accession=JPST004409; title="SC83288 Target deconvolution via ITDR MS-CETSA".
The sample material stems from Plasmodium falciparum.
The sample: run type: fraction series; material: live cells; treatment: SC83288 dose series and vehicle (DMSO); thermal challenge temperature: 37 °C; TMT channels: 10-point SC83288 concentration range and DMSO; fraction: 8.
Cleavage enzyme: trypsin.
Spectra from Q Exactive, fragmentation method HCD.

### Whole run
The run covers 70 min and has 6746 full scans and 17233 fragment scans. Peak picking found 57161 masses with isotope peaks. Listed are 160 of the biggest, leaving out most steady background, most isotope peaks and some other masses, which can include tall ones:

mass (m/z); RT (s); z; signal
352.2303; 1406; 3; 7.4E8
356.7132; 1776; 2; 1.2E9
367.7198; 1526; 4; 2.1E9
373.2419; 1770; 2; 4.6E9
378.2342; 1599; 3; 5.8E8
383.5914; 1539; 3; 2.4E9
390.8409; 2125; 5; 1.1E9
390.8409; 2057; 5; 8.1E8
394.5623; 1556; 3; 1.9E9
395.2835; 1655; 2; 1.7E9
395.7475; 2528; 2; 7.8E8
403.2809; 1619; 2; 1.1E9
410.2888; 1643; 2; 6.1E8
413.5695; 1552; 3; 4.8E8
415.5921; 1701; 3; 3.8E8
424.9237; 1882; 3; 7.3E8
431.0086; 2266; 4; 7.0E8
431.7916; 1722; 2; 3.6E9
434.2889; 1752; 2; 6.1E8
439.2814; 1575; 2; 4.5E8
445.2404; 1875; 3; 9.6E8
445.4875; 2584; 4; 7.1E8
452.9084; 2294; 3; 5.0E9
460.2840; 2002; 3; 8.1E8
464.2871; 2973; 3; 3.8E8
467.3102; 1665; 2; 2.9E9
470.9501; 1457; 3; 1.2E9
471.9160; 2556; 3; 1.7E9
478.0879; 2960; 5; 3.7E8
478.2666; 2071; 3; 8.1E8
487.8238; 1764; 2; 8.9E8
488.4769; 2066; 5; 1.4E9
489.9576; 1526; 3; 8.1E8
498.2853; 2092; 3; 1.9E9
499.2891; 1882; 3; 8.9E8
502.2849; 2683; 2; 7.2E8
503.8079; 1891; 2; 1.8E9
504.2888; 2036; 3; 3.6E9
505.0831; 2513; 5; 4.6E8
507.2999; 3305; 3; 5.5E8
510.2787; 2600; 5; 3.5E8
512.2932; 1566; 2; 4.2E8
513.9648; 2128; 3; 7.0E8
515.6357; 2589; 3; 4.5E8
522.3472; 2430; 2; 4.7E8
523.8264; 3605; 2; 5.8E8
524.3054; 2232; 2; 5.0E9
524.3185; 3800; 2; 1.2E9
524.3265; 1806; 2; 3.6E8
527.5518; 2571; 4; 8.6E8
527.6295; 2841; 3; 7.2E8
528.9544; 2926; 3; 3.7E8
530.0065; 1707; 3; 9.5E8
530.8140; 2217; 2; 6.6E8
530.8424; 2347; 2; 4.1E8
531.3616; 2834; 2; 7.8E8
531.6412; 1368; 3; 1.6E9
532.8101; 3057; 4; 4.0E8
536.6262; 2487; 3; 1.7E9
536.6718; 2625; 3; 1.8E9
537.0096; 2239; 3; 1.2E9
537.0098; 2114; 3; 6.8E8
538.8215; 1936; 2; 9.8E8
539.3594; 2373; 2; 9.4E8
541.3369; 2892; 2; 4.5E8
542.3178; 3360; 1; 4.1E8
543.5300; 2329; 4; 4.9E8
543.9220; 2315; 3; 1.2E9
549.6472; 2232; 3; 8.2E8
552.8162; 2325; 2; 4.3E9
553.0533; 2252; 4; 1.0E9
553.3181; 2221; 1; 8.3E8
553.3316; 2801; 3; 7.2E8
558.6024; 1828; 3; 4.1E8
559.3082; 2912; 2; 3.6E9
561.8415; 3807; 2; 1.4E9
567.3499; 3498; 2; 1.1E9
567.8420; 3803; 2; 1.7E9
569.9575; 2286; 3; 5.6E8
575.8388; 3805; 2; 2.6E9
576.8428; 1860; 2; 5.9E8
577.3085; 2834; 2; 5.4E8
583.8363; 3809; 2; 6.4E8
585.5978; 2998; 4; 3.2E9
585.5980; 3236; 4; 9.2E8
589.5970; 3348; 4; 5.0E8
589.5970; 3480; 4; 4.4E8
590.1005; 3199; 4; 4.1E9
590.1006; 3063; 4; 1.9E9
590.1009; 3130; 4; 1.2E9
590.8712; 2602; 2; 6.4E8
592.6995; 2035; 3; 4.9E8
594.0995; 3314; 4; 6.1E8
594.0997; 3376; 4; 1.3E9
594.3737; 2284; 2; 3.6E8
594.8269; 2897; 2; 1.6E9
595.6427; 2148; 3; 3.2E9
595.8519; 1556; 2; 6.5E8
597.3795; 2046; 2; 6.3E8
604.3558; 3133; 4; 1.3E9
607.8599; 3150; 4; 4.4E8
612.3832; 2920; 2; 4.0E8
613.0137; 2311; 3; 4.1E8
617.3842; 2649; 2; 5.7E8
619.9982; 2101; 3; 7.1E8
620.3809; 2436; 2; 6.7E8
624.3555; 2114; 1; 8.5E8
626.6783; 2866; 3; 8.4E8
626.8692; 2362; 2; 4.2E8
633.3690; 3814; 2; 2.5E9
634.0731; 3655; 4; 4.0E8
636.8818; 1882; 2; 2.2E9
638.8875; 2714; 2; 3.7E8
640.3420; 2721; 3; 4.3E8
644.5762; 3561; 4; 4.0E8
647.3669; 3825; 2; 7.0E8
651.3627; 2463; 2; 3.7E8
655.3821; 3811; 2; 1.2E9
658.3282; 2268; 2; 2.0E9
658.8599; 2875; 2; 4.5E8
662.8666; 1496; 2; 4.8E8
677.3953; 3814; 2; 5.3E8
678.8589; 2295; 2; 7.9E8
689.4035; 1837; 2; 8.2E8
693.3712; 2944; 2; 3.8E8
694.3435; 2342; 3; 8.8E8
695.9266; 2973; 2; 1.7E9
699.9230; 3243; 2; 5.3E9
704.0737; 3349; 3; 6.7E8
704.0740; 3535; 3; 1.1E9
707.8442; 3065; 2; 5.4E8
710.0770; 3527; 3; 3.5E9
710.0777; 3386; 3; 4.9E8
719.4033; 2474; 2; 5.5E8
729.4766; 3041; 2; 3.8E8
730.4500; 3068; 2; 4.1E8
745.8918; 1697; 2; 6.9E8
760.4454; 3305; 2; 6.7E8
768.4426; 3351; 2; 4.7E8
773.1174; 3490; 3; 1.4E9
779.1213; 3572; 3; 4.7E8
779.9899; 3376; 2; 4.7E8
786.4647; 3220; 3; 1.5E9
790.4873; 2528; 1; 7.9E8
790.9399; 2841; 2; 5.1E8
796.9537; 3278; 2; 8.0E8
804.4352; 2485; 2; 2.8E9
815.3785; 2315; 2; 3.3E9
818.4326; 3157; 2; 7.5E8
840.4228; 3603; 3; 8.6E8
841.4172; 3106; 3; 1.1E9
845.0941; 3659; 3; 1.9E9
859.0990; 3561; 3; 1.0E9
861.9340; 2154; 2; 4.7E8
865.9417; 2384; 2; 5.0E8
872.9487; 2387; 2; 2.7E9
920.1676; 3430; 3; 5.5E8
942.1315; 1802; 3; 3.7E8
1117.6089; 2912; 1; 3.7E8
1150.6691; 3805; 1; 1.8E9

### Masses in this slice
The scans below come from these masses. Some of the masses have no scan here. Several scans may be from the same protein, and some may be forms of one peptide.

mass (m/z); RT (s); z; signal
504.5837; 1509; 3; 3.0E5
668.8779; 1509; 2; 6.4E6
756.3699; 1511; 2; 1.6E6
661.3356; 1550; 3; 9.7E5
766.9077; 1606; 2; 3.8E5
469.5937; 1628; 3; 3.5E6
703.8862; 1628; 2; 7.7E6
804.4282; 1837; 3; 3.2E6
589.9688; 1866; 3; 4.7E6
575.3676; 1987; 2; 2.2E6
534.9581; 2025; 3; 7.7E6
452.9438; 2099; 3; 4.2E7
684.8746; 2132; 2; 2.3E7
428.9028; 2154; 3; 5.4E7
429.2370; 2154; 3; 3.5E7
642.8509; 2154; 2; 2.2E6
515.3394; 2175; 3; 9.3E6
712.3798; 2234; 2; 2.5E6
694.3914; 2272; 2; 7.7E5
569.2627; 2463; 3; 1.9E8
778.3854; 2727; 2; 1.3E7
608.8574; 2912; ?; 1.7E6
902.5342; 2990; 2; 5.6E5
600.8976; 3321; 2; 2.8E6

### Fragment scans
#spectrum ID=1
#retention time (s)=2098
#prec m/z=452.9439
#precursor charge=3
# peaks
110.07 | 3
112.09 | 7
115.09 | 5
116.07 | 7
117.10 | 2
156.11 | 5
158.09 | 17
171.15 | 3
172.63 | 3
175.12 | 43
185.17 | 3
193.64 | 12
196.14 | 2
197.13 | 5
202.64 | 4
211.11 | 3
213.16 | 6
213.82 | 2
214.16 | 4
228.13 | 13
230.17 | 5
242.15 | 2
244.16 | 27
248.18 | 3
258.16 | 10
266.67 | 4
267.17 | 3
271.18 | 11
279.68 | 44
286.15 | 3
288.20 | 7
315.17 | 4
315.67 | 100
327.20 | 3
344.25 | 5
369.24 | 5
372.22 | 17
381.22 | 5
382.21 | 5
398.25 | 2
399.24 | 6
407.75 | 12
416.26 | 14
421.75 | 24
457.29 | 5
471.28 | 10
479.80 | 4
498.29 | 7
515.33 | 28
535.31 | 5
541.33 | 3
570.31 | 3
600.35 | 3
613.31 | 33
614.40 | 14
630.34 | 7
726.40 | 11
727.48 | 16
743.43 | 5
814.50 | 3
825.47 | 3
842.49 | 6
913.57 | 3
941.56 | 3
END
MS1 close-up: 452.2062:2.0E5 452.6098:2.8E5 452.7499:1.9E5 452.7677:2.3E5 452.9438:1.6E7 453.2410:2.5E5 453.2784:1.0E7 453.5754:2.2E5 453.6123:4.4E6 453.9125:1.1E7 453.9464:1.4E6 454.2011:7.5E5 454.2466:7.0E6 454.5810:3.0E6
Assigned peaks:
175.12	y1+ +R
288.20	y2+ +I
416.26	y3+ +Q
515.33	y4+ +V
614.40	y5+ +V
727.48	y6+ +L
193.64	b1++ +[TMT6plex]-R
258.16	b2++ +E
630.34	b3+ +D
315.67	b3++
743.43	b4+ +L
372.22	b4++
842.49	b5+ +V
421.75	b5++
941.56	b6+ +V
471.28	b6++
535.31	b7++ +Q
158.09	y1-NH3+
271.18	y2-NH3+
398.25	y3-H2O+
399.24	y3-NH3+
498.29	b2-NH3+
613.31	b3-NH3+
726.40	b4-NH3+
825.47	b5-NH3+
814.50	a5+
913.57	a6+
185.17	int. LV-CO
213.16	int. LV
214.16	int. QI-CO
228.13	int. VQ
242.15	int. QI
327.20	int. VVQ
112.09	imm R-NH3
230.17	tag ion
Best match: [TMT6plex]-REDLVVQIR
Est. probability: 0.99
Could also be: none
From: Importin subunit alpha (Q7KAV0)

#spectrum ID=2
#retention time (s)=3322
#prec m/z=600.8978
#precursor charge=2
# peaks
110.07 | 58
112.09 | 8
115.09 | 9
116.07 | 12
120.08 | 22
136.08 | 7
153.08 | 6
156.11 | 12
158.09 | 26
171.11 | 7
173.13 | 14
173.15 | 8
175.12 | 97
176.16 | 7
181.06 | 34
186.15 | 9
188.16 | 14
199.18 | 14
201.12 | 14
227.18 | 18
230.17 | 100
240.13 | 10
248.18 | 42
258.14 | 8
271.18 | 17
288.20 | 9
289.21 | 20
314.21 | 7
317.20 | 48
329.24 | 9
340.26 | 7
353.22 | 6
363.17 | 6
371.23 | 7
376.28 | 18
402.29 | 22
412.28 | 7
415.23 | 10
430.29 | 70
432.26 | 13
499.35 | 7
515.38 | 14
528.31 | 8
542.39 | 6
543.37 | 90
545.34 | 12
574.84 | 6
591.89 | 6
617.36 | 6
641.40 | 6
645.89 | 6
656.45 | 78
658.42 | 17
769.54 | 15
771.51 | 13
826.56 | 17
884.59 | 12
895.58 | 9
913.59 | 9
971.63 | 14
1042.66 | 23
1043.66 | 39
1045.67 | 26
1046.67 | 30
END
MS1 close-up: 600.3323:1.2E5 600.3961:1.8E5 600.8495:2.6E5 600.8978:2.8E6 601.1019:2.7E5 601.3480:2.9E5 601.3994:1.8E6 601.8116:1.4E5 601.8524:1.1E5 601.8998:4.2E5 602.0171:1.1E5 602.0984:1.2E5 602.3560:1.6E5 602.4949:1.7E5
Assigned peaks:
175.12	y1+ +R
288.20	y2+ +L
432.26	y4+ +GS
545.34	y5+ +L
658.42	y6+ +L
771.51	y7+ +I
884.59	y8+ +L
317.20	b1+ +[TMT6plex]-S
430.29	b2+ +L
543.37	b3+ +I
656.45	b4+ +L
769.54	b5+ +L
826.56	b6+ +G
913.59	b7+ +S
158.09	y1-NH3+
271.18	y2-NH3+
415.23	y4-NH3+
528.31	y5-NH3+
641.40	y6-NH3+
412.28	b2-H2O+
895.58	b7-H2O+
289.21	a1+
402.29	a2+
515.38	a3+
591.89	prec-H2O++
171.11	int. LG
173.13	int. SL-CO
199.18	int. LI-CO
201.12	int. SL
227.18	int. LI
240.13	int. LGS-H2O
258.14	int. LGS
340.26	int. LIL
371.23	int. LLGS
112.09	imm R-NH3
230.17	tag ion
Best match: [TMT6plex]-SLILLGSLR
Est. probability: 0.99
Could also be: none
From: Exportin-7, putative (PF3D7_0910100, C0H530)

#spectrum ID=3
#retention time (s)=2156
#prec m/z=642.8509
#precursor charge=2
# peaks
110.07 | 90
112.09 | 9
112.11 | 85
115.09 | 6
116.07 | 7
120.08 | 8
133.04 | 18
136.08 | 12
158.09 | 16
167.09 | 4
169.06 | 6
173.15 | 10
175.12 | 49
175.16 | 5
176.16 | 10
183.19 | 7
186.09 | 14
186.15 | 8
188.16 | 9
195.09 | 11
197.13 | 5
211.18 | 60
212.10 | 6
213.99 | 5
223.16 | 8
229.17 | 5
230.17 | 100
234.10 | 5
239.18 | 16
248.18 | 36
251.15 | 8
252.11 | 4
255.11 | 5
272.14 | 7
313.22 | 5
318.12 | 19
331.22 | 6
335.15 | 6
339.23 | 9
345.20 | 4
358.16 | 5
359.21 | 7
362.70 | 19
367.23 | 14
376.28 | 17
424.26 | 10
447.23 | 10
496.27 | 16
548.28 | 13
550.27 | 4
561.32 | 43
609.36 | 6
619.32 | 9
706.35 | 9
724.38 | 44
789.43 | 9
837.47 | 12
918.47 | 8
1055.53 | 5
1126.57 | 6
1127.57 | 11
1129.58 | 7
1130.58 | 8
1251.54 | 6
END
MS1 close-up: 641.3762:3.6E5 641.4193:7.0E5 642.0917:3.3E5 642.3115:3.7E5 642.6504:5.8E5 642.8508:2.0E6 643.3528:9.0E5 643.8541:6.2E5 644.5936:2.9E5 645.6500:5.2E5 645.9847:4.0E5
Assigned peaks:
175.12	y1+ +R
335.15	y2+ +C[Carbamidomethyl]
561.32	y4+ +LI
789.43	y6+ +LD
918.47	y7+ +E
367.23	b1+ +[TMT6plex]-H
496.27	b2+ +E
609.36	b3+ +L
724.38	b4+ +D
362.70	b4++
837.47	b5+ +L
158.09	y1-NH3+
318.12	y2-NH3+
339.23	a1+
358.16	int. ELD
110.07	imm H
112.09	imm R-NH3
133.04	imm C(cam)
230.17	tag ion
Best match: [TMT6plex]-HELDLIC[Carbamidomethyl]R
Est. probability: 0.99
Could also be: none
From: Serine/threonine-protein phosphatase (Q8MX29)

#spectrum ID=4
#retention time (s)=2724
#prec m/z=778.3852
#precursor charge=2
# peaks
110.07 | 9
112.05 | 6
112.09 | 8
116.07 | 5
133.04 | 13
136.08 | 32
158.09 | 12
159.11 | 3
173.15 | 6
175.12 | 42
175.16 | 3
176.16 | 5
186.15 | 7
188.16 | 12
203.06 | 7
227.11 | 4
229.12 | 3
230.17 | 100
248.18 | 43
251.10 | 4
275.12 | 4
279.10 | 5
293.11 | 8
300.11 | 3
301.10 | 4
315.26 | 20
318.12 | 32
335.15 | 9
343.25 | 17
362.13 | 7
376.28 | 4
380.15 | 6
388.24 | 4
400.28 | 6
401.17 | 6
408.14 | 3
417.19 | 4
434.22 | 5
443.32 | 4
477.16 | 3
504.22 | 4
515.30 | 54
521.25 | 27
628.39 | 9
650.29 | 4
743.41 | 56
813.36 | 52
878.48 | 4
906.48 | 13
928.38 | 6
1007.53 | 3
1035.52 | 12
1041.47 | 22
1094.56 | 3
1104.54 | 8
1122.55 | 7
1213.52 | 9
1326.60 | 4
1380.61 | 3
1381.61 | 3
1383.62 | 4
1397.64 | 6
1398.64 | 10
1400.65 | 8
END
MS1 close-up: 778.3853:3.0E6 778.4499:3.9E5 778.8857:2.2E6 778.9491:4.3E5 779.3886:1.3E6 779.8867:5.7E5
Assigned peaks:
175.12	y1+ +R
335.15	y2+ +C[Carbamidomethyl]
434.22	y3+ +V
521.25	y4+ +S
650.29	y5+ +E
813.36	y6+ +Y
928.38	y7+ +D
1041.47	y8+ +I
1213.52	y10+ +GD
343.25	b1+ +[TMT6plex]-L
400.28	b2+ +G
515.30	b3+ +D
628.39	b4+ +I
743.41	b5+ +D
906.48	b6+ +Y
1035.52	b7+ +E
1122.55	b8+ +S
158.09	y1-NH3+
318.12	y2-NH3+
417.19	y3-NH3+
504.22	y4-NH3+
1104.54	b8-H2O+
315.26	a1+
878.48	a6+
1007.53	a7+
1094.56	a8+
229.12	int. DI
251.10	int. DY-CO
279.10	int. DY
293.11	int. YE
362.13	int. YES-H2O
380.15	int. YES
401.17	int. GDID
408.14	int. DYE
112.09	imm R-NH3
133.04	imm C(cam)
136.08	imm Y
230.17	tag ion
Best match: [TMT6plex]-LGDIDYESVC[Carbamidomethyl]R
Est. probability: 0.99
Could also be: none
From: 26S protease regulatory subunit 10B, putative (PF3D7_1306400, Q8IEQ1)

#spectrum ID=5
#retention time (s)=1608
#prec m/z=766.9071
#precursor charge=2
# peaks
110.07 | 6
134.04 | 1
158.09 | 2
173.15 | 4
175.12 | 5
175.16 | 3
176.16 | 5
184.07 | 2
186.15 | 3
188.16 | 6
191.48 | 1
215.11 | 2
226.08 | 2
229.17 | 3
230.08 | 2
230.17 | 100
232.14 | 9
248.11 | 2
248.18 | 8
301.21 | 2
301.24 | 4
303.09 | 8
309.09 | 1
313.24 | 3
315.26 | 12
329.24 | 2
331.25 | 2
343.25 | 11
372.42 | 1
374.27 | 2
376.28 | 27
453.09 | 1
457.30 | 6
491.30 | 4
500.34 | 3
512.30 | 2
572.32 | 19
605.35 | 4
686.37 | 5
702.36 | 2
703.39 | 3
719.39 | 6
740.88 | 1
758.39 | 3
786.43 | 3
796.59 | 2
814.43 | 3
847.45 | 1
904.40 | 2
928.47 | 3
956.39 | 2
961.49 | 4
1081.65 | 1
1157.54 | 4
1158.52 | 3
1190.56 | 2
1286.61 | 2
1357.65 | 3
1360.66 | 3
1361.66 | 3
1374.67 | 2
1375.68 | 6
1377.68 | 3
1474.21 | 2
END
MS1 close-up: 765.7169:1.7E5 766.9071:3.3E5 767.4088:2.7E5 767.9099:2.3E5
Assigned peaks:
376.28	y1+ +K[TMT6plex]
491.30	y2+ +D
605.35	y3+ +N
719.39	y4+ +N
847.45	y5+ +Q
961.49	y6+ +N
1190.56	y8+ +ND
343.25	b1+ +[TMT6plex]-I
457.30	b2+ +N
572.32	b3+ +D
686.37	b4+ +N
814.43	b5+ +Q
928.47	b6+ +N
1157.54	b8+ +ND
702.36	y4-NH3+
315.26	a1+
786.43	a5+
758.39	prec-NH3++
230.17	tag ion
Best match: [TMT6plex]-INDNQNNDK[TMT6plex]
Est. probability: 0.99
Could also be: none
From: Uncharacterized protein (PF3D7_1013200, Q8IJR3)

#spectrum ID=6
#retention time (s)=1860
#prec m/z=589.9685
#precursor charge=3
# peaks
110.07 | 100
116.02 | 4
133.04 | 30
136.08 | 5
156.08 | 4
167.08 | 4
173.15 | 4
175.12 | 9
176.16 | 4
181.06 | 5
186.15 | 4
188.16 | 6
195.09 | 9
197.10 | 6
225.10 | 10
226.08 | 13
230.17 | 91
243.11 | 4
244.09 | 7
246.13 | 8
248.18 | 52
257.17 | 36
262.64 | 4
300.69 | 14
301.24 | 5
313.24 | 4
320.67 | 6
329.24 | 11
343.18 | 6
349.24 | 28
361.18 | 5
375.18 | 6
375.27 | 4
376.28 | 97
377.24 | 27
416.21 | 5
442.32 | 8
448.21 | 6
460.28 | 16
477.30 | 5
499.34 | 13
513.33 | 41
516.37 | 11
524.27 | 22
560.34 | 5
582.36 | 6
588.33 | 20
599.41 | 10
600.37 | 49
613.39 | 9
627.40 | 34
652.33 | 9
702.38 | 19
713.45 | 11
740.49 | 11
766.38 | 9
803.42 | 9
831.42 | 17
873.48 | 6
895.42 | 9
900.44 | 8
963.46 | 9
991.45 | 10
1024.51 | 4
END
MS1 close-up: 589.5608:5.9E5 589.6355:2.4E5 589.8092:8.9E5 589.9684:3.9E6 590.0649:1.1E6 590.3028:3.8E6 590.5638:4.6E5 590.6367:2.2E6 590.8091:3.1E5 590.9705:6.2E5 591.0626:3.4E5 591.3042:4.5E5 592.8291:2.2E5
Assigned peaks:
376.28	y1+ +K[TMT6plex]
513.33	y2+ +H
257.17	y2++
600.37	y3+ +S
300.69	y3++
713.45	y4+ +L
873.48	y5+ +C[Carbamidomethyl]
377.24	b1+ +[TMT6plex]-F
524.27	b2+ +M[Oxidation]
652.33	b3+ +Q
766.38	b4+ +N
895.42	b5+ +E
582.36	y3-H2O+
460.28	b2-CH4SO+
588.33	b3-CH4SO+
702.38	b4-CH4SO+
831.42	b5-CH4SO+
991.45	b6-CH4SO+
349.24	a1+
197.10	int. SH-CO
225.10	int. SH
226.08	int. NE-H2O
243.11	int. QN
244.09	int. NE
110.07	imm H
133.04	imm C(cam)
230.17	tag ion
Best match: [TMT6plex]-FM[Oxidation]QNEC[Carbamidomethyl]LSHK[TMT6plex]
Est. probability: 0.99
Could also be: none
From: Proteasome subunit alpha type-1, putative (PF3D7_1474800, Q8IK90)

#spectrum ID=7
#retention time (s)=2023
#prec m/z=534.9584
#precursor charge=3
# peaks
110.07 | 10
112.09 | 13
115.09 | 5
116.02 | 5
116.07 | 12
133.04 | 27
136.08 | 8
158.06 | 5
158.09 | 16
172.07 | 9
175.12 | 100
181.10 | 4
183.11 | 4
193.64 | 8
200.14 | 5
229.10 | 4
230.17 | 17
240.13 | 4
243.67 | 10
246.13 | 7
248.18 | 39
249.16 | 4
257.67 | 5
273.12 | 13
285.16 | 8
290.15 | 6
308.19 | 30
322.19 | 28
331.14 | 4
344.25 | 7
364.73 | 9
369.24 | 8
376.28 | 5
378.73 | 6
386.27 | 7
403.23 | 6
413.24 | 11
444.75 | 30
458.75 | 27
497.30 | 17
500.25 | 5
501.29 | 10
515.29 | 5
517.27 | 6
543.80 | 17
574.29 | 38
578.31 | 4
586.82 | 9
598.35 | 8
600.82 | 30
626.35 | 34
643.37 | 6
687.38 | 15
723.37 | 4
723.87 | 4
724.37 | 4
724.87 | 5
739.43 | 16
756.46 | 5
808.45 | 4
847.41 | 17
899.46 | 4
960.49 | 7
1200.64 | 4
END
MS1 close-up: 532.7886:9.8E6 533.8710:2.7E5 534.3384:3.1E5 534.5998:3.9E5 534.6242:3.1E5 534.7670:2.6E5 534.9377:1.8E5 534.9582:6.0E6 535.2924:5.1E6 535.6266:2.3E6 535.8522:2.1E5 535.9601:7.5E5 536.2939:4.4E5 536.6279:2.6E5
Assigned peaks:
175.12	y1+ +R
290.15	y2+ +D
403.23	y3+ +I
517.27	y4+ +N
574.29	y5+ +G
687.38	y6+ +L
847.41	y7+ +C[Carbamidomethyl]
960.49	y8+ +L
386.27	b1+ +[TMT6plex]-R
193.64	b1++
257.67	b2++ +Q
643.37	b3+ +E
322.19	b3++
756.46	b4+ +L
378.73	b4++
458.75	b5++ +C[Carbamidomethyl]
515.29	b6++ +L
543.80	b7++ +G
1200.64	b8+ +N
600.82	b8++
158.09	y1-NH3+
273.12	y2-NH3+
500.25	y4-NH3+
497.30	b2-NH3+
249.16	b2-NH3++
626.35	b3-NH3+
739.43	b4-NH3+
899.46	b5-NH3+
172.07	int. GN
285.16	int. LGN
331.14	int. C[Carbamidomethyl]LG
112.09	imm R-NH3
133.04	imm C(cam)
230.17	tag ion
Best match: [TMT6plex]-RQELC[Carbamidomethyl]LGNIDR
Est. probability: 0.99
Could also be: none
From: Erythrocyte binding protein (erythrocyte-binding protein, Q25842)

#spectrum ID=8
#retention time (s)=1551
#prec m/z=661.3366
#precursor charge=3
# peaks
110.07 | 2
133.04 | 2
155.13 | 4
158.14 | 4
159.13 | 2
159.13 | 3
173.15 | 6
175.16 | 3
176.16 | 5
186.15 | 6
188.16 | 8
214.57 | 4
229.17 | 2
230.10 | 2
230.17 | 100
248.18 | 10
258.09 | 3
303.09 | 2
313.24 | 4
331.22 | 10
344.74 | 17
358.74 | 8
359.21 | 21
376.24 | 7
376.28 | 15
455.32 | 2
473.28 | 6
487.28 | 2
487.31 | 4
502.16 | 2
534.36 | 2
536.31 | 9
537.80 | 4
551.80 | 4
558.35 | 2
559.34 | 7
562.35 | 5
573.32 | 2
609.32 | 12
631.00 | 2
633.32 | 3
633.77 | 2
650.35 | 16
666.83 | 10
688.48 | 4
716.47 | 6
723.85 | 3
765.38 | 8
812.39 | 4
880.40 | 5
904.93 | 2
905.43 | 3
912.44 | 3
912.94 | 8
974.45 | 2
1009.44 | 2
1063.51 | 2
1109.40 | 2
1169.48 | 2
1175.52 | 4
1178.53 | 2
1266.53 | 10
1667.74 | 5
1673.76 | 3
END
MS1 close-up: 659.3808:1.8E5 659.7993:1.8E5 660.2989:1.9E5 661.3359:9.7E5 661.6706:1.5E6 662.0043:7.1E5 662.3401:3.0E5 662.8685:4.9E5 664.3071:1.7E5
Assigned peaks:
376.28	y1+ +K[TMT6plex]
536.31	y2+ +C[Carbamidomethyl]
650.35	y3+ +N
765.38	y4+ +D
880.40	y5+ +D
1009.44	y6+ +E
1169.48	y7+ +C[Carbamidomethyl]
1266.53	y8+ +P
633.77	y8++
812.39	y9++ +K[TMT6plex]
359.21	b1+ +[TMT6plex]-E
716.47	b2+ +K[TMT6plex]
358.74	b2++
487.28	b4++ +PC[Carbamidomethyl]
551.80	b5++ +E
609.32	b6++ +D
666.83	b7++ +D
723.85	b8++ +N
633.32	y3-NH3+
331.22	a1+
688.48	a2+
502.16	int. PC[Carbamidomethyl]ED
133.04	imm C(cam)
230.17	tag ion
Best match: [TMT6plex]-EK[TMT6plex]PC[Carbamidomethyl]EDDNC[Carbamidomethyl]K[TMT6plex]
Est. probability: 0.99
Could also be: none
From: Erythrocyte binding protein (erythrocyte-binding protein, Q25842)

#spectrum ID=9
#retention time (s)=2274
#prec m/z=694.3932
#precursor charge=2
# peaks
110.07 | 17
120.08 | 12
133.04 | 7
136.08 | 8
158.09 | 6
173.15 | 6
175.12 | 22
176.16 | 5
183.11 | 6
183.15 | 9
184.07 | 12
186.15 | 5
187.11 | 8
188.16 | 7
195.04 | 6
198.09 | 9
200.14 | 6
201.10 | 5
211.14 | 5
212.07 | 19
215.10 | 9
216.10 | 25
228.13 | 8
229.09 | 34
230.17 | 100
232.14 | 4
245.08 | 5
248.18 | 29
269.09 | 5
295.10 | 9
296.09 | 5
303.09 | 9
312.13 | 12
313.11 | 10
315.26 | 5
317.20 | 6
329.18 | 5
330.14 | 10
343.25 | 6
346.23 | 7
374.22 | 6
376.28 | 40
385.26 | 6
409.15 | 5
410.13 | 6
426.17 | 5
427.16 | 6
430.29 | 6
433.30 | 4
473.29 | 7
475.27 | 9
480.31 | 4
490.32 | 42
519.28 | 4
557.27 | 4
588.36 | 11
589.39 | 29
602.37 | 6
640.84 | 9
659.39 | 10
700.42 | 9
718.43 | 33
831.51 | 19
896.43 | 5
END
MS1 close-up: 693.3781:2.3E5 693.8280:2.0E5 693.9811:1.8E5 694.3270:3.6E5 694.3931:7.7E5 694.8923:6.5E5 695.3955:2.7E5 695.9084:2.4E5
Assigned peaks:
376.28	y1+ +K[TMT6plex]
490.32	y2+ +N
589.39	y3+ +V
718.43	y4+ +E
831.51	y5+ +L
229.09	b2+ +NN
330.14	b3+ +T
557.27	b5+ +NL
473.29	y2-NH3+
700.42	y4-H2O+
212.07	b2-NH3+
312.13	b3-H2O+
313.11	b3-NH3+
426.17	b4-H2O+
427.16	b4-NH3+
201.10	a2+
329.18	int. TNL
230.17	tag ion
Best match: NNTNLLEVNK[TMT6plex]
Est. probability: 0.99
Could also be: none
From: protein-serine/threonine phosphatase (PF3D7_1012700, Q8IJR8)

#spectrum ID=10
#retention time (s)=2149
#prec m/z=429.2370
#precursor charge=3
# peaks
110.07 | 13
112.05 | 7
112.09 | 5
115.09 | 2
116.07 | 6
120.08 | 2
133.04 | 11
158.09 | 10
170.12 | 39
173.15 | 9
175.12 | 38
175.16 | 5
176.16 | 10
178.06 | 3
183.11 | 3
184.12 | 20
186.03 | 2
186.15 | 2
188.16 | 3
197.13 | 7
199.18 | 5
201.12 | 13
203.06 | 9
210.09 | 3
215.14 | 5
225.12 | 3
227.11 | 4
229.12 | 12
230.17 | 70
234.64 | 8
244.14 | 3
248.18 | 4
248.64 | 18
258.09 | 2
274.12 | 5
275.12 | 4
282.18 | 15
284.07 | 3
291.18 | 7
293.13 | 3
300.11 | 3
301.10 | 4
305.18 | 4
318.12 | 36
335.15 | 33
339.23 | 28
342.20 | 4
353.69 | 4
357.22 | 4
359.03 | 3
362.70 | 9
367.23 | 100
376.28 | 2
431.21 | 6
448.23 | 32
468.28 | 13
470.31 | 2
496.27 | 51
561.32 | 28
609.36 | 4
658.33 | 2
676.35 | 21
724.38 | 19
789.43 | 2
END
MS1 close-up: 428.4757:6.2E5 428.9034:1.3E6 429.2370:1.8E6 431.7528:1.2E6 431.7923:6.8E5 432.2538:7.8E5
Assigned peaks:
175.12	y1+ +R
335.15	y2+ +C[Carbamidomethyl]
448.23	y3+ +I
561.32	y4+ +L
676.35	y5+ +D
789.43	y6+ +L
367.23	b1+ +[TMT6plex]-H
184.12	b1++
496.27	b2+ +E
248.64	b2++
609.36	b3+ +L
305.18	b3++
724.38	b4+ +D
362.70	b4++
158.09	y1-NH3+
318.12	y2-NH3+
431.21	y3-NH3+
658.33	y5-H2O+
353.69	b4-H2O++
339.23	a1+
468.28	a2+
201.12	int. LD-CO
229.12	int. LD
274.12	int. IC[Carbamidomethyl]
342.20	int. LDL
110.07	imm H
112.09	imm R-NH3
133.04	imm C(cam)
230.17	tag ion
Best match: [TMT6plex]-HELDLIC[Carbamidomethyl]R picked at isotope +1
Est. probability: 0.99
Could also be: none
From: Serine/threonine-protein phosphatase (Q8MX29)

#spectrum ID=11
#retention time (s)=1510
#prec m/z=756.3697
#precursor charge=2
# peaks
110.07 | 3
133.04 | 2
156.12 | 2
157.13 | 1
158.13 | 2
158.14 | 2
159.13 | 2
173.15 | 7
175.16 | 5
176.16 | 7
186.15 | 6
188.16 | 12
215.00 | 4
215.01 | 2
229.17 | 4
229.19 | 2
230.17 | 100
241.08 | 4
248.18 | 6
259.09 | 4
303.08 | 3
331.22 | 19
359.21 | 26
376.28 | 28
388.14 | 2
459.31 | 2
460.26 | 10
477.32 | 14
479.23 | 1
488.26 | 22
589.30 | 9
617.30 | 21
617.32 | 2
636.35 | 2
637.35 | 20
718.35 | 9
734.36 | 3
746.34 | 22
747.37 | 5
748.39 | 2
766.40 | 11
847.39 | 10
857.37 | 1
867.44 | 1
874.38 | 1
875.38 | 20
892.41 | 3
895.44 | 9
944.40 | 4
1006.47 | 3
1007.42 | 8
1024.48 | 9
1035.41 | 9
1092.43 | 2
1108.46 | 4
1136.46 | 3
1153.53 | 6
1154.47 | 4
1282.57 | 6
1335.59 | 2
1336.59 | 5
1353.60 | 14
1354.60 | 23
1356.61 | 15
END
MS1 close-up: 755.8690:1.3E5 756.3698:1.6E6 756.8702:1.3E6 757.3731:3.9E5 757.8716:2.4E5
Assigned peaks:
376.28	y1+ +K[TMT6plex]
477.32	y2+ +T
637.35	y3+ +C[Carbamidomethyl]
766.40	y4+ +E
895.44	y5+ +E
1024.48	y6+ +E
1153.53	y7+ +E
359.21	b1+ +[TMT6plex]-E
488.26	b2+ +E
617.30	b3+ +E
746.34	b4+ +E
875.38	b5+ +E
1035.41	b6+ +C[Carbamidomethyl]
1136.46	b7+ +T
459.31	y2-H2O+
748.39	y4-H2O+
1006.47	y6-H2O+
857.37	b5-H2O+
331.22	a1+
460.26	a2+
589.30	a3+
718.35	a4+
847.39	a5+
1007.42	a6+
1108.46	a7+
747.37	prec-H2O++
241.08	int. EE-H2O
259.09	int. EE
388.14	int. EEE
133.04	imm C(cam)
230.17	tag ion
Best match: [TMT6plex]-EEEEEC[Carbamidomethyl]TK[TMT6plex]
Est. probability: 0.99
Could also be: none
From: Uncharacterized protein (PF3D7_0113200, B9ZSJ1)

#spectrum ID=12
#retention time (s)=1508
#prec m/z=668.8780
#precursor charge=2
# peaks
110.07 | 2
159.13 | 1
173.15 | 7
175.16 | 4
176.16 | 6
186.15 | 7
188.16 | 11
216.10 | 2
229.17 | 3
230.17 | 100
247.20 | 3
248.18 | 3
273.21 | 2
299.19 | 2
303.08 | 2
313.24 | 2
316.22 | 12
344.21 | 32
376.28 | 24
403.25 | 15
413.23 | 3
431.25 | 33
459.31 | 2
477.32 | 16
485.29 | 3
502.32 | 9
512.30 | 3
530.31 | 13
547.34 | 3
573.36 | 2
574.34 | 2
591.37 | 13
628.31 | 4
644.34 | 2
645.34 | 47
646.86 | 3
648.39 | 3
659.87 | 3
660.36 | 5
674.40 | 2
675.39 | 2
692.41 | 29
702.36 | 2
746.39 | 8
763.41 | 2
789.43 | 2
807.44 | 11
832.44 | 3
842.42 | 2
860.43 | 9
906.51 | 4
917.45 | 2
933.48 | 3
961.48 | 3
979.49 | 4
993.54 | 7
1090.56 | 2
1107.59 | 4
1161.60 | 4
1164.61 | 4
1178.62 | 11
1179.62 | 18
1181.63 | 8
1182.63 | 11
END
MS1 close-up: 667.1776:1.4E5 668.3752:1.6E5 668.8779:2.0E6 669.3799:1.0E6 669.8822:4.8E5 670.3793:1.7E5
Assigned peaks:
376.28	y1+ +K[TMT6plex]
477.32	y2+ +T
591.37	y3+ +N
692.41	y4+ +T
807.44	y5+ +D
906.51	y6+ +V
993.54	y7+ +S
344.21	b1+ +[TMT6plex]-N
431.25	b2+ +S
530.31	b3+ +V
645.34	b4+ +D
746.39	b5+ +T
860.43	b6+ +N
961.48	b7+ +T
459.31	y2-H2O+
573.36	y3-H2O+
574.34	y3-NH3+
674.40	y4-H2O+
675.39	y4-NH3+
789.43	y5-H2O+
413.23	b2-H2O+
512.30	b3-H2O+
628.31	b4-NH3+
842.42	b6-H2O+
316.22	a1+
403.25	a2+
502.32	a3+
832.44	a6+
933.48	a7+
659.87	prec-H2O++
660.36	prec-NH3++
216.10	int. TN
230.17	tag ion
Best match: [TMT6plex]-NSVDTNTK[TMT6plex]
Est. probability: 0.99
Could also be: none
From: Erythrocyte binding protein (erythrocyte-binding protein, Q25842)

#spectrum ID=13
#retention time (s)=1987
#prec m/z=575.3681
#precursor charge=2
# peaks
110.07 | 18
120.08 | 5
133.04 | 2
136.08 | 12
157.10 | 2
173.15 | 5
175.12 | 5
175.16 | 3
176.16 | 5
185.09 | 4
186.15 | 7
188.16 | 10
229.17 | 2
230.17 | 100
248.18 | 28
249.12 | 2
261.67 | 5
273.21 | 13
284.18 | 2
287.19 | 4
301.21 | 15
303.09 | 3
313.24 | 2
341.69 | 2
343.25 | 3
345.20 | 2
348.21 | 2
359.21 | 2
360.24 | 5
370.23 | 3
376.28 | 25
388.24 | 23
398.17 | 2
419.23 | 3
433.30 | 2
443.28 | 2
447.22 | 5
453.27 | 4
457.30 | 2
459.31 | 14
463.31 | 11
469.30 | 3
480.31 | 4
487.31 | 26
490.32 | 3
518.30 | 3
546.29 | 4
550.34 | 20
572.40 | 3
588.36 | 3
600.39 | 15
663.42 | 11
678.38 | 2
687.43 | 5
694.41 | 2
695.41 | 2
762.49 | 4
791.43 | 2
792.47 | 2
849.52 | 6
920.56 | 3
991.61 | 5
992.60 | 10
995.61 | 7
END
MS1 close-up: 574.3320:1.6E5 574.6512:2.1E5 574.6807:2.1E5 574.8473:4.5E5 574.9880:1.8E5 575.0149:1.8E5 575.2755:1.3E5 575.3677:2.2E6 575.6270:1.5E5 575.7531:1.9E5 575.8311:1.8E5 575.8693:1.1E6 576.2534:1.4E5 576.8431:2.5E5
Assigned peaks:
376.28	y1+ +K[TMT6plex]
463.31	y2+ +S
550.34	y3+ +S
663.42	y4+ +I
762.49	y5+ +V
849.52	y6+ +S
301.21	b1+ +[TMT6plex]-A
388.24	b2+ +S
487.31	b3+ +V
600.39	b4+ +I
687.43	b5+ +S
370.23	b2-H2O+
469.30	b3-H2O+
273.21	a1+
360.24	a2+
459.31	a3+
572.40	a4+
230.17	tag ion
Best match: [TMT6plex]-ASVISSK[TMT6plex]
Est. probability: 0.95
Could also be: none
From: Uncharacterized protein (PF3D7_1013200, Q8IJR3)

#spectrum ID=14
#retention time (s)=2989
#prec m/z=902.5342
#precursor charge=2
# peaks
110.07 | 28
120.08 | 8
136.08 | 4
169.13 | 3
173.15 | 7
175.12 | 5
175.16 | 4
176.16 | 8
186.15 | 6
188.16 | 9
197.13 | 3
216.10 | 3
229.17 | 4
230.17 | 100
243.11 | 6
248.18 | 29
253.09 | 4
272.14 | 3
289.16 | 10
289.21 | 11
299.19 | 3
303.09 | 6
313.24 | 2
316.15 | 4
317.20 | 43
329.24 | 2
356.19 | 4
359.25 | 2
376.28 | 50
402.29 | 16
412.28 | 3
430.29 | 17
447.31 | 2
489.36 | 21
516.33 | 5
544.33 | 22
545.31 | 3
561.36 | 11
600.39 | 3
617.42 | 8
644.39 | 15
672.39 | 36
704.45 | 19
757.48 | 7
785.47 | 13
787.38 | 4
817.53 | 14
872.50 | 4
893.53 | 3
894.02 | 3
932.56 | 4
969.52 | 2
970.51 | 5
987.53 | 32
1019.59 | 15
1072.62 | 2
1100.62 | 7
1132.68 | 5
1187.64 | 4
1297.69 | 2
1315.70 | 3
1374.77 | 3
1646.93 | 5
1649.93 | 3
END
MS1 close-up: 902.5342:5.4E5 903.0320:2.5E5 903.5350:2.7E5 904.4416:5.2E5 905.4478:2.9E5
Assigned peaks:
376.28	y1+ +K[TMT6plex]
489.36	y2+ +L
617.42	y3+ +Q
704.45	y4+ +S
817.53	y5+ +I
932.56	y6+ +D
1019.59	y7+ +S
1132.68	y8+ +I
1374.77	y10+ +NQ
317.20	b1+ +[TMT6plex]-S
430.29	b2+ +I
544.33	b3+ +N
672.39	b4+ +Q
785.47	b5+ +I
872.50	b6+ +S
987.53	b7+ +D
1100.62	b8+ +I
1187.64	b9+ +S
1315.70	b10+ +Q
359.25	y1-NH3+
600.39	y3-NH3+
412.28	b2-H2O+
969.52	b7-H2O+
970.51	b7-NH3+
1297.69	b10-H2O+
289.21	a1+
402.29	a2+
516.33	a3+
644.39	a4+
757.48	a5+
1072.62	a8+
893.53	prec-H2O++
894.02	prec-NH3++
216.10	int. SQ
243.11	int. NQ
316.15	int. ISD
356.19	int. INQ
230.17	tag ion
Best match: [TMT6plex]-SINQISDISQLK[TMT6plex]
Est. probability: 0.99
Could also be: none
From: Serine/threonine-protein phosphatase (Pfpp-alpha, O96914)

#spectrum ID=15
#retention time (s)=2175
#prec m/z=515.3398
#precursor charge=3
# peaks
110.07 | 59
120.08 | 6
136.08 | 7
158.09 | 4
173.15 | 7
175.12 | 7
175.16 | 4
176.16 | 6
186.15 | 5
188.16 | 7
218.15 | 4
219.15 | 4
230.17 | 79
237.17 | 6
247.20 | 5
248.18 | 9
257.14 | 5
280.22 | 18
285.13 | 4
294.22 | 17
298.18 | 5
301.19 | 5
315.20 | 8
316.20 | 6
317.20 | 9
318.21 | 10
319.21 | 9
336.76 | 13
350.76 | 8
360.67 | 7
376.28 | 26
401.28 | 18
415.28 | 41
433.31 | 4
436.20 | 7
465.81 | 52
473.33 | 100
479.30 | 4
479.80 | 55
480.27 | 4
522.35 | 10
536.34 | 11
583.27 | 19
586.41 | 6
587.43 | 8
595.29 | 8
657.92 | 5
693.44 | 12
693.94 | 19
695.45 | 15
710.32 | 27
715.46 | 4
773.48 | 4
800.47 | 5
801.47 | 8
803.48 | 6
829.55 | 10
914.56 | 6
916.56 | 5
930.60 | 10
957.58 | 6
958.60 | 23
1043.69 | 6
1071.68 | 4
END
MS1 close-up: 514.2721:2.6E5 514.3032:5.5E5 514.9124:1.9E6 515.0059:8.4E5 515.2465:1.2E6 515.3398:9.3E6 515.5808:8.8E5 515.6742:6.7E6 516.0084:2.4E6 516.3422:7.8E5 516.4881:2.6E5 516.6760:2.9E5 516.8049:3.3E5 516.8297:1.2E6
Assigned peaks:
376.28	y1+ +K[TMT6plex]
473.33	y2+ +P
237.17	y2++
586.41	y3+ +L
715.46	y4+ +E
957.58	y6+ +LE
587.43	b1+ +[TMT6plex]-K[TMT6plex]
294.22	b1++
350.76	b2++ +L
829.55	b3+ +E
415.28	b3++
958.60	b4+ +E
479.80	b4++
1071.68	b5+ +L
536.34	b5++
930.60	a4+
1043.69	a5+
230.17	tag ion
Best match: [TMT6plex]-K[TMT6plex]LEELPK[TMT6plex]
Est. probability: 0.98
Could also be: none
From: Uncharacterized protein (PF3D7_1433200, Q8ILD1)

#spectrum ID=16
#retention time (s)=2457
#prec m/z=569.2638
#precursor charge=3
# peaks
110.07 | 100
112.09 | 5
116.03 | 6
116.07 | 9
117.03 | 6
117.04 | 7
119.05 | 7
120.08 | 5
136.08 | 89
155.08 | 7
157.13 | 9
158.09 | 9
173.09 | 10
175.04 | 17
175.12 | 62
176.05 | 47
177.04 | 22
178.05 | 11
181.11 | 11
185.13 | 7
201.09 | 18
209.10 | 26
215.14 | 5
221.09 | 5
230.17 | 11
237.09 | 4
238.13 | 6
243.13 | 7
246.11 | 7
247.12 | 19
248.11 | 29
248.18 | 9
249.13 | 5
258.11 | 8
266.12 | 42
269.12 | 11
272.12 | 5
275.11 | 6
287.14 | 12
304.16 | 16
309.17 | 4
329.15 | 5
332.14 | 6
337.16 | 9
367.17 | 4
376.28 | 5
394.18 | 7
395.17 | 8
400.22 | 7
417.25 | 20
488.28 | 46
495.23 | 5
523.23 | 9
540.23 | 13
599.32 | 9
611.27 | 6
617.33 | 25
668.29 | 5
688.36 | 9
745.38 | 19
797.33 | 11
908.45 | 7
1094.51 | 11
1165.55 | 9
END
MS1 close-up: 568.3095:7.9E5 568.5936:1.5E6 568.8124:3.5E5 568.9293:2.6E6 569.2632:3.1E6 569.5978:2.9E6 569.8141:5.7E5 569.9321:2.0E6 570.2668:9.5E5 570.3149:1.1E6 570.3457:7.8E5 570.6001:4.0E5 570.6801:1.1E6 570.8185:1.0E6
Assigned peaks: no assignments
Best match: no reliable match

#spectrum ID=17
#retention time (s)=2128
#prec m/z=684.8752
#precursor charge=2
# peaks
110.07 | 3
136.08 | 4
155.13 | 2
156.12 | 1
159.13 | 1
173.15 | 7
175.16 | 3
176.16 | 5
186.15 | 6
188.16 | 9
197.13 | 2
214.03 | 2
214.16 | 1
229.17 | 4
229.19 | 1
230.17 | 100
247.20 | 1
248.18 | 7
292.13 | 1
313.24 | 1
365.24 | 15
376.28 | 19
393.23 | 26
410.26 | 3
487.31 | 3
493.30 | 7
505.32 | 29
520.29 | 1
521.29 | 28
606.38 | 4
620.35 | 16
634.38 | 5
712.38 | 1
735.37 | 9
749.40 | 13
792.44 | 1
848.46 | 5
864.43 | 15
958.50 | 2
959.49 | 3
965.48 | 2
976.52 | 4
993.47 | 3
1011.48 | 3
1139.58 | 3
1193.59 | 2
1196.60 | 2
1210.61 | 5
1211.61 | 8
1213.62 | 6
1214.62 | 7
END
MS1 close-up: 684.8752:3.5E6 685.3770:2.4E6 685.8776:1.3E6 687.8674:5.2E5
Assigned peaks:
376.28	y1+ +K[TMT6plex]
505.32	y2+ +E
620.35	y3+ +D
735.37	y4+ +D
848.46	y5+ +I
976.52	y6+ +Q
393.23	b1+ +[TMT6plex]-Y
521.29	b2+ +Q
634.38	b3+ +I
749.40	b4+ +D
864.43	b5+ +D
993.47	b6+ +E
487.31	y2-H2O+
958.50	y6-H2O+
959.49	y6-NH3+
365.24	a1+
493.30	a2+
606.38	a3+
965.48	a6+
136.08	imm Y
230.17	tag ion
Best match: [TMT6plex]-YQIDDEK[TMT6plex]
Est. probability: 0.99
Could also be: none
From: Pf10_0352-like merozoite surface protein (C5HEK6)

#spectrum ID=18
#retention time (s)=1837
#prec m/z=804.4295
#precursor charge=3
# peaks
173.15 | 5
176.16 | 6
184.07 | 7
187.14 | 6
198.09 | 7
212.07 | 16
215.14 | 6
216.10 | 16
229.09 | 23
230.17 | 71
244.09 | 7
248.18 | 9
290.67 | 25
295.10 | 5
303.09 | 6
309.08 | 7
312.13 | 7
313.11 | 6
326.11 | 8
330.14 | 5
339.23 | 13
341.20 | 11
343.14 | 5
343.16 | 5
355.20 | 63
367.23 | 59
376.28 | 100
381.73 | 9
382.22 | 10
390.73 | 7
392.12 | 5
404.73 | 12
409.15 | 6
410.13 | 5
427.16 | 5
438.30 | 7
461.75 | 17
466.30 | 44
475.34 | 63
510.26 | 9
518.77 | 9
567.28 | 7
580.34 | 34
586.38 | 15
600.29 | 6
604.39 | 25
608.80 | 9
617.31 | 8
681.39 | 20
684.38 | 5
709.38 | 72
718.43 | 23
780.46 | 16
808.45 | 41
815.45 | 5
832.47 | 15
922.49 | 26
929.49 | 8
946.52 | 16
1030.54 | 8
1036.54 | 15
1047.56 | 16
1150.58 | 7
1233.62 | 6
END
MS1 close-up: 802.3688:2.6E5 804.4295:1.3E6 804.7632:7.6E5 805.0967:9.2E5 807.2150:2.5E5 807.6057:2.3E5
Assigned peaks:
376.28	y1+ +K[TMT6plex]
475.34	y2+ +V
604.39	y3+ +E
718.43	y4+ +N
832.47	y5+ +N
946.52	y6+ +N
1047.56	y7+ +T
367.23	b1+ +[TMT6plex]-H
466.30	b2+ +V
580.34	b3+ +N
290.67	b3++
709.38	b4+ +E
355.20	b4++
808.45	b5+ +V
404.73	b5++
922.49	b6+ +N
461.75	b6++
1036.54	b7+ +N
518.77	b7++
1150.58	b8+ +N
586.38	y3-H2O+
815.45	y5-NH3+
929.49	y6-NH3+
1030.54	y7-NH3+
510.26	b7-NH3++
567.28	b8-NH3++
1233.62	b9-H2O+
617.31	b9-H2O++
339.23	a1+
438.30	a2+
681.39	a4+
780.46	a5+
187.14	int. TL-CO
198.09	int. NT-H2O
215.14	int. TL
216.10	int. NT
229.09	int. NN
244.09	int. NE
312.13	int. NNT-H2O
330.14	int. NNT
343.14	int. NNN
343.16	int. VNE
230.17	tag ion
Best match: [TMT6plex]-HVNEVNNNTLTNNNEVK[TMT6plex]
Est. probability: 0.99
Could also be: none
From: protein-serine/threonine phosphatase (PF3D7_1012700, Q8IJR8)

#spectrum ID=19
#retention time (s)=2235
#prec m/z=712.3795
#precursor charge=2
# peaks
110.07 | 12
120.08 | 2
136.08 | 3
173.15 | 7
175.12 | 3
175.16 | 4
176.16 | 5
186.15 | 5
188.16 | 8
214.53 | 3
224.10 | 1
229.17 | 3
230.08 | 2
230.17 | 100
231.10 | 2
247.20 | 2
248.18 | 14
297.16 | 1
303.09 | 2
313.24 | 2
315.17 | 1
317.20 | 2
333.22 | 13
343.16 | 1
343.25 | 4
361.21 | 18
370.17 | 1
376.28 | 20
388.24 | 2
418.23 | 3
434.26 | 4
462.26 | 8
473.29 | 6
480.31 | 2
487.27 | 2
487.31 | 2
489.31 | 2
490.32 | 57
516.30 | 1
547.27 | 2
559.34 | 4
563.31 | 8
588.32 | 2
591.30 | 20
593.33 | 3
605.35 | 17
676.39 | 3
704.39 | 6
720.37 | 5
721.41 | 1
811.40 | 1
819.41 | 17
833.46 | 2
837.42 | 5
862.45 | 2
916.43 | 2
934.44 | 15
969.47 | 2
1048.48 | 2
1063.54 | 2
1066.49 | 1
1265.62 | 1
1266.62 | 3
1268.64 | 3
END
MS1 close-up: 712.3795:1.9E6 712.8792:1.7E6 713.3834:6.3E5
Assigned peaks:
376.28	y1+ +K[TMT6plex]
490.32	y2+ +N
605.35	y3+ +N[Deamidated]
720.37	y4+ +D
833.46	y5+ +L
1063.54	y7+ +TE
361.21	b1+ +[TMT6plex]-M
462.26	b2+ +T
591.30	b3+ +E
704.39	b4+ +L
819.41	b5+ +D
934.44	b6+ +N[Deamidated]
1048.48	b7+ +N
473.29	y2-NH3+
588.32	y3-NH3+
916.43	b6-H2O+
333.22	a1+
434.26	a2+
563.31	a3+
676.39	a4+
230.08	int. N[Deamidated]N
231.10	int. TE
230.17	tag ion
Best match: [TMT6plex]-MTELDN[Deamidated]NK[TMT6plex]
Est. probability: 0.99
Could also be: none
From: Uncharacterized protein (PF3D7_0813400, C0H4U5)

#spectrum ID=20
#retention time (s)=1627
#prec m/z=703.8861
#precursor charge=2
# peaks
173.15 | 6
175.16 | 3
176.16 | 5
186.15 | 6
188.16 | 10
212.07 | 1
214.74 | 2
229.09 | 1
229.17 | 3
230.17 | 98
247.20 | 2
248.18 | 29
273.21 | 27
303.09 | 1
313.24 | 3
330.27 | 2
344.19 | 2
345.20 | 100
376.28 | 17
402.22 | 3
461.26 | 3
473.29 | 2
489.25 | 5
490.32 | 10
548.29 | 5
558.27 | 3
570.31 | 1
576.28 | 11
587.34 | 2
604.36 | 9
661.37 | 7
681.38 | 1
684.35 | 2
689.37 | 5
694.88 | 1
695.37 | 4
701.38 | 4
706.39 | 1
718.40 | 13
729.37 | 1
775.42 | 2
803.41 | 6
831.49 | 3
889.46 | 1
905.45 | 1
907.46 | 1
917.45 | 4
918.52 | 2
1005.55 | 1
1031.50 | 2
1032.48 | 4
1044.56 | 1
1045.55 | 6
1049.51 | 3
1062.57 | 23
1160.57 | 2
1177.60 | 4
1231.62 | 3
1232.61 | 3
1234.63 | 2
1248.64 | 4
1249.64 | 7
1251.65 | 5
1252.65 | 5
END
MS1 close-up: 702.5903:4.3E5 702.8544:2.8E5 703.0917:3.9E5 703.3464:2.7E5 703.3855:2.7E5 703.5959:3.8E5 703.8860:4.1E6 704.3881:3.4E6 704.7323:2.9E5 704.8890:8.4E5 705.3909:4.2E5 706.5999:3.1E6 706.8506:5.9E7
Assigned peaks:
376.28	y1+ +K[TMT6plex]
490.32	y2+ +N
604.36	y3+ +N
718.40	y4+ +N
831.49	y5+ +I
918.52	y6+ +S
1005.55	y7+ +S
1062.57	y8+ +G
345.20	b1+ +[TMT6plex]-N[Deamidated]
402.22	b2+ +G
489.25	b3+ +S
576.28	b4+ +S
689.37	b5+ +I
803.41	b6+ +N
917.45	b7+ +N
1031.50	b8+ +N
473.29	y2-NH3+
587.34	y3-NH3+
701.38	y4-NH3+
1044.56	y8-H2O+
1045.55	y8-NH3+
558.27	b4-H2O+
461.26	a3+
548.29	a4+
661.37	a5+
775.42	a6+
889.46	a7+
694.88	prec-H2O++
695.37	prec-NH3++
229.09	int. NN
230.17	tag ion
Best match: [TMT6plex]-N[Deamidated]GSSINNNK[TMT6plex]
Est. probability: 0.99
Could also be: none
From: Pf10_0352-like merozoite surface protein (C5HEK6)

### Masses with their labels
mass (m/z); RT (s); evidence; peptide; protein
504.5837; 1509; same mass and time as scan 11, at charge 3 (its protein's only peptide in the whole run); [TMT6plex]-EEEEEC[Carbamidomethyl]TK[TMT6plex]; Uncharacterized protein (B9ZSJ1) (rests on one peptide)
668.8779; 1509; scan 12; [TMT6plex]-NSVDTNTK[TMT6plex]; erythrocyte-binding protein
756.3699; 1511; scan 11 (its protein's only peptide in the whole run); [TMT6plex]-EEEEEC[Carbamidomethyl]TK[TMT6plex]; Uncharacterized protein (B9ZSJ1) (rests on one peptide)
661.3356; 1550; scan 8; [TMT6plex]-EK[TMT6plex]PC[Carbamidomethyl]EDDNC[Carbamidomethyl]K[TMT6plex]; erythrocyte-binding protein
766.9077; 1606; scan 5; [TMT6plex]-INDNQNNDK[TMT6plex]; Uncharacterized protein (Q8IJR3)
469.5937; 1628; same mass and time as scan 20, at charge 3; [TMT6plex]-N[Deamidated]GSSINNNK[TMT6plex]; Pf10_0352-like merozoite surface protein (C5HEK6)
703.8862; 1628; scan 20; [TMT6plex]-N[Deamidated]GSSINNNK[TMT6plex]; Pf10_0352-like merozoite surface protein (C5HEK6)
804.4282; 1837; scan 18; [TMT6plex]-HVNEVNNNTLTNNNEVK[TMT6plex]; protein-serine/threonine phosphatase (Q8IJR8)
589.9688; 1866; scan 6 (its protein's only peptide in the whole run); [TMT6plex]-FM[Oxidation]QNEC[Carbamidomethyl]LSHK[TMT6plex]; Proteasome subunit alpha type-1, putative (Q8IK90) (rests on one peptide)
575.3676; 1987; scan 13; [TMT6plex]-ASVISSK[TMT6plex]; Uncharacterized protein (Q8IJR3)
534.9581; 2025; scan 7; [TMT6plex]-RQELC[Carbamidomethyl]LGNIDR; erythrocyte-binding protein
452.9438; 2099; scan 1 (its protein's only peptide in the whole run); [TMT6plex]-REDLVVQIR; Importin subunit alpha (Q7KAV0) (rests on one peptide)
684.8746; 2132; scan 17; [TMT6plex]-YQIDDEK[TMT6plex]; Pf10_0352-like merozoite surface protein (C5HEK6)
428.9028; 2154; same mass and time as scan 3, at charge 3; [TMT6plex]-HELDLIC[Carbamidomethyl]R; Serine/threonine-protein phosphatase (Q8MX29)
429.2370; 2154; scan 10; [TMT6plex]-HELDLIC[Carbamidomethyl]R picked at isotope +1; Serine/threonine-protein phosphatase (Q8MX29)
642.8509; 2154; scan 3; [TMT6plex]-HELDLIC[Carbamidomethyl]R; Serine/threonine-protein phosphatase (Q8MX29)
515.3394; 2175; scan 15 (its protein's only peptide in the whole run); [TMT6plex]-K[TMT6plex]LEELPK[TMT6plex]; Uncharacterized protein (Q8ILD1) (rests on one peptide)
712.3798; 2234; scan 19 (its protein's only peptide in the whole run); [TMT6plex]-MTELDN[Deamidated]NK[TMT6plex]; Uncharacterized protein (C0H4U5) (rests on one peptide)
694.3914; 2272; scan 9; NNTNLLEVNK[TMT6plex]; protein-serine/threonine phosphatase (Q8IJR8)
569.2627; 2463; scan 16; unknown; -
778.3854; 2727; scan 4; [TMT6plex]-LGDIDYESVC[Carbamidomethyl]R; 26S protease regulatory subunit 10B, putative (Q8IEQ1)
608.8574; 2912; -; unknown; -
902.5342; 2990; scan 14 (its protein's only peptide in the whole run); [TMT6plex]-SINQISDISQLK[TMT6plex]; Pfpp-alpha (rests on one peptide)
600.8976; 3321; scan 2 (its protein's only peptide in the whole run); [TMT6plex]-SLILLGSLR; Exportin-7, putative (C0H530) (rests on one peptide)

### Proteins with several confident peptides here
- Scans 5 and 13: 2 peptides of Uncharacterized protein (PF3D7_1013200, Q8IJR3). These scans cover residues 258-266 and 916-922 of its 1064 residues.
- Scans 7, 8 and 12: 3 peptides of Erythrocyte binding protein (erythrocyte-binding protein, Q25842). These scans cover residues 465-472, 493-503 and 654-663 of its 1475 residues.
- Scans 9 and 18: 2 peptides of protein-serine/threonine phosphatase (PF3D7_1012700, Q8IJR8). These scans cover residues 970-979 and 1239-1255 of its 1438 residues.
- Scans 17 and 20: 2 peptides of Pf10_0352-like merozoite surface protein (C5HEK6). These scans cover residues 39-47 and 140-146 of its 397 residues.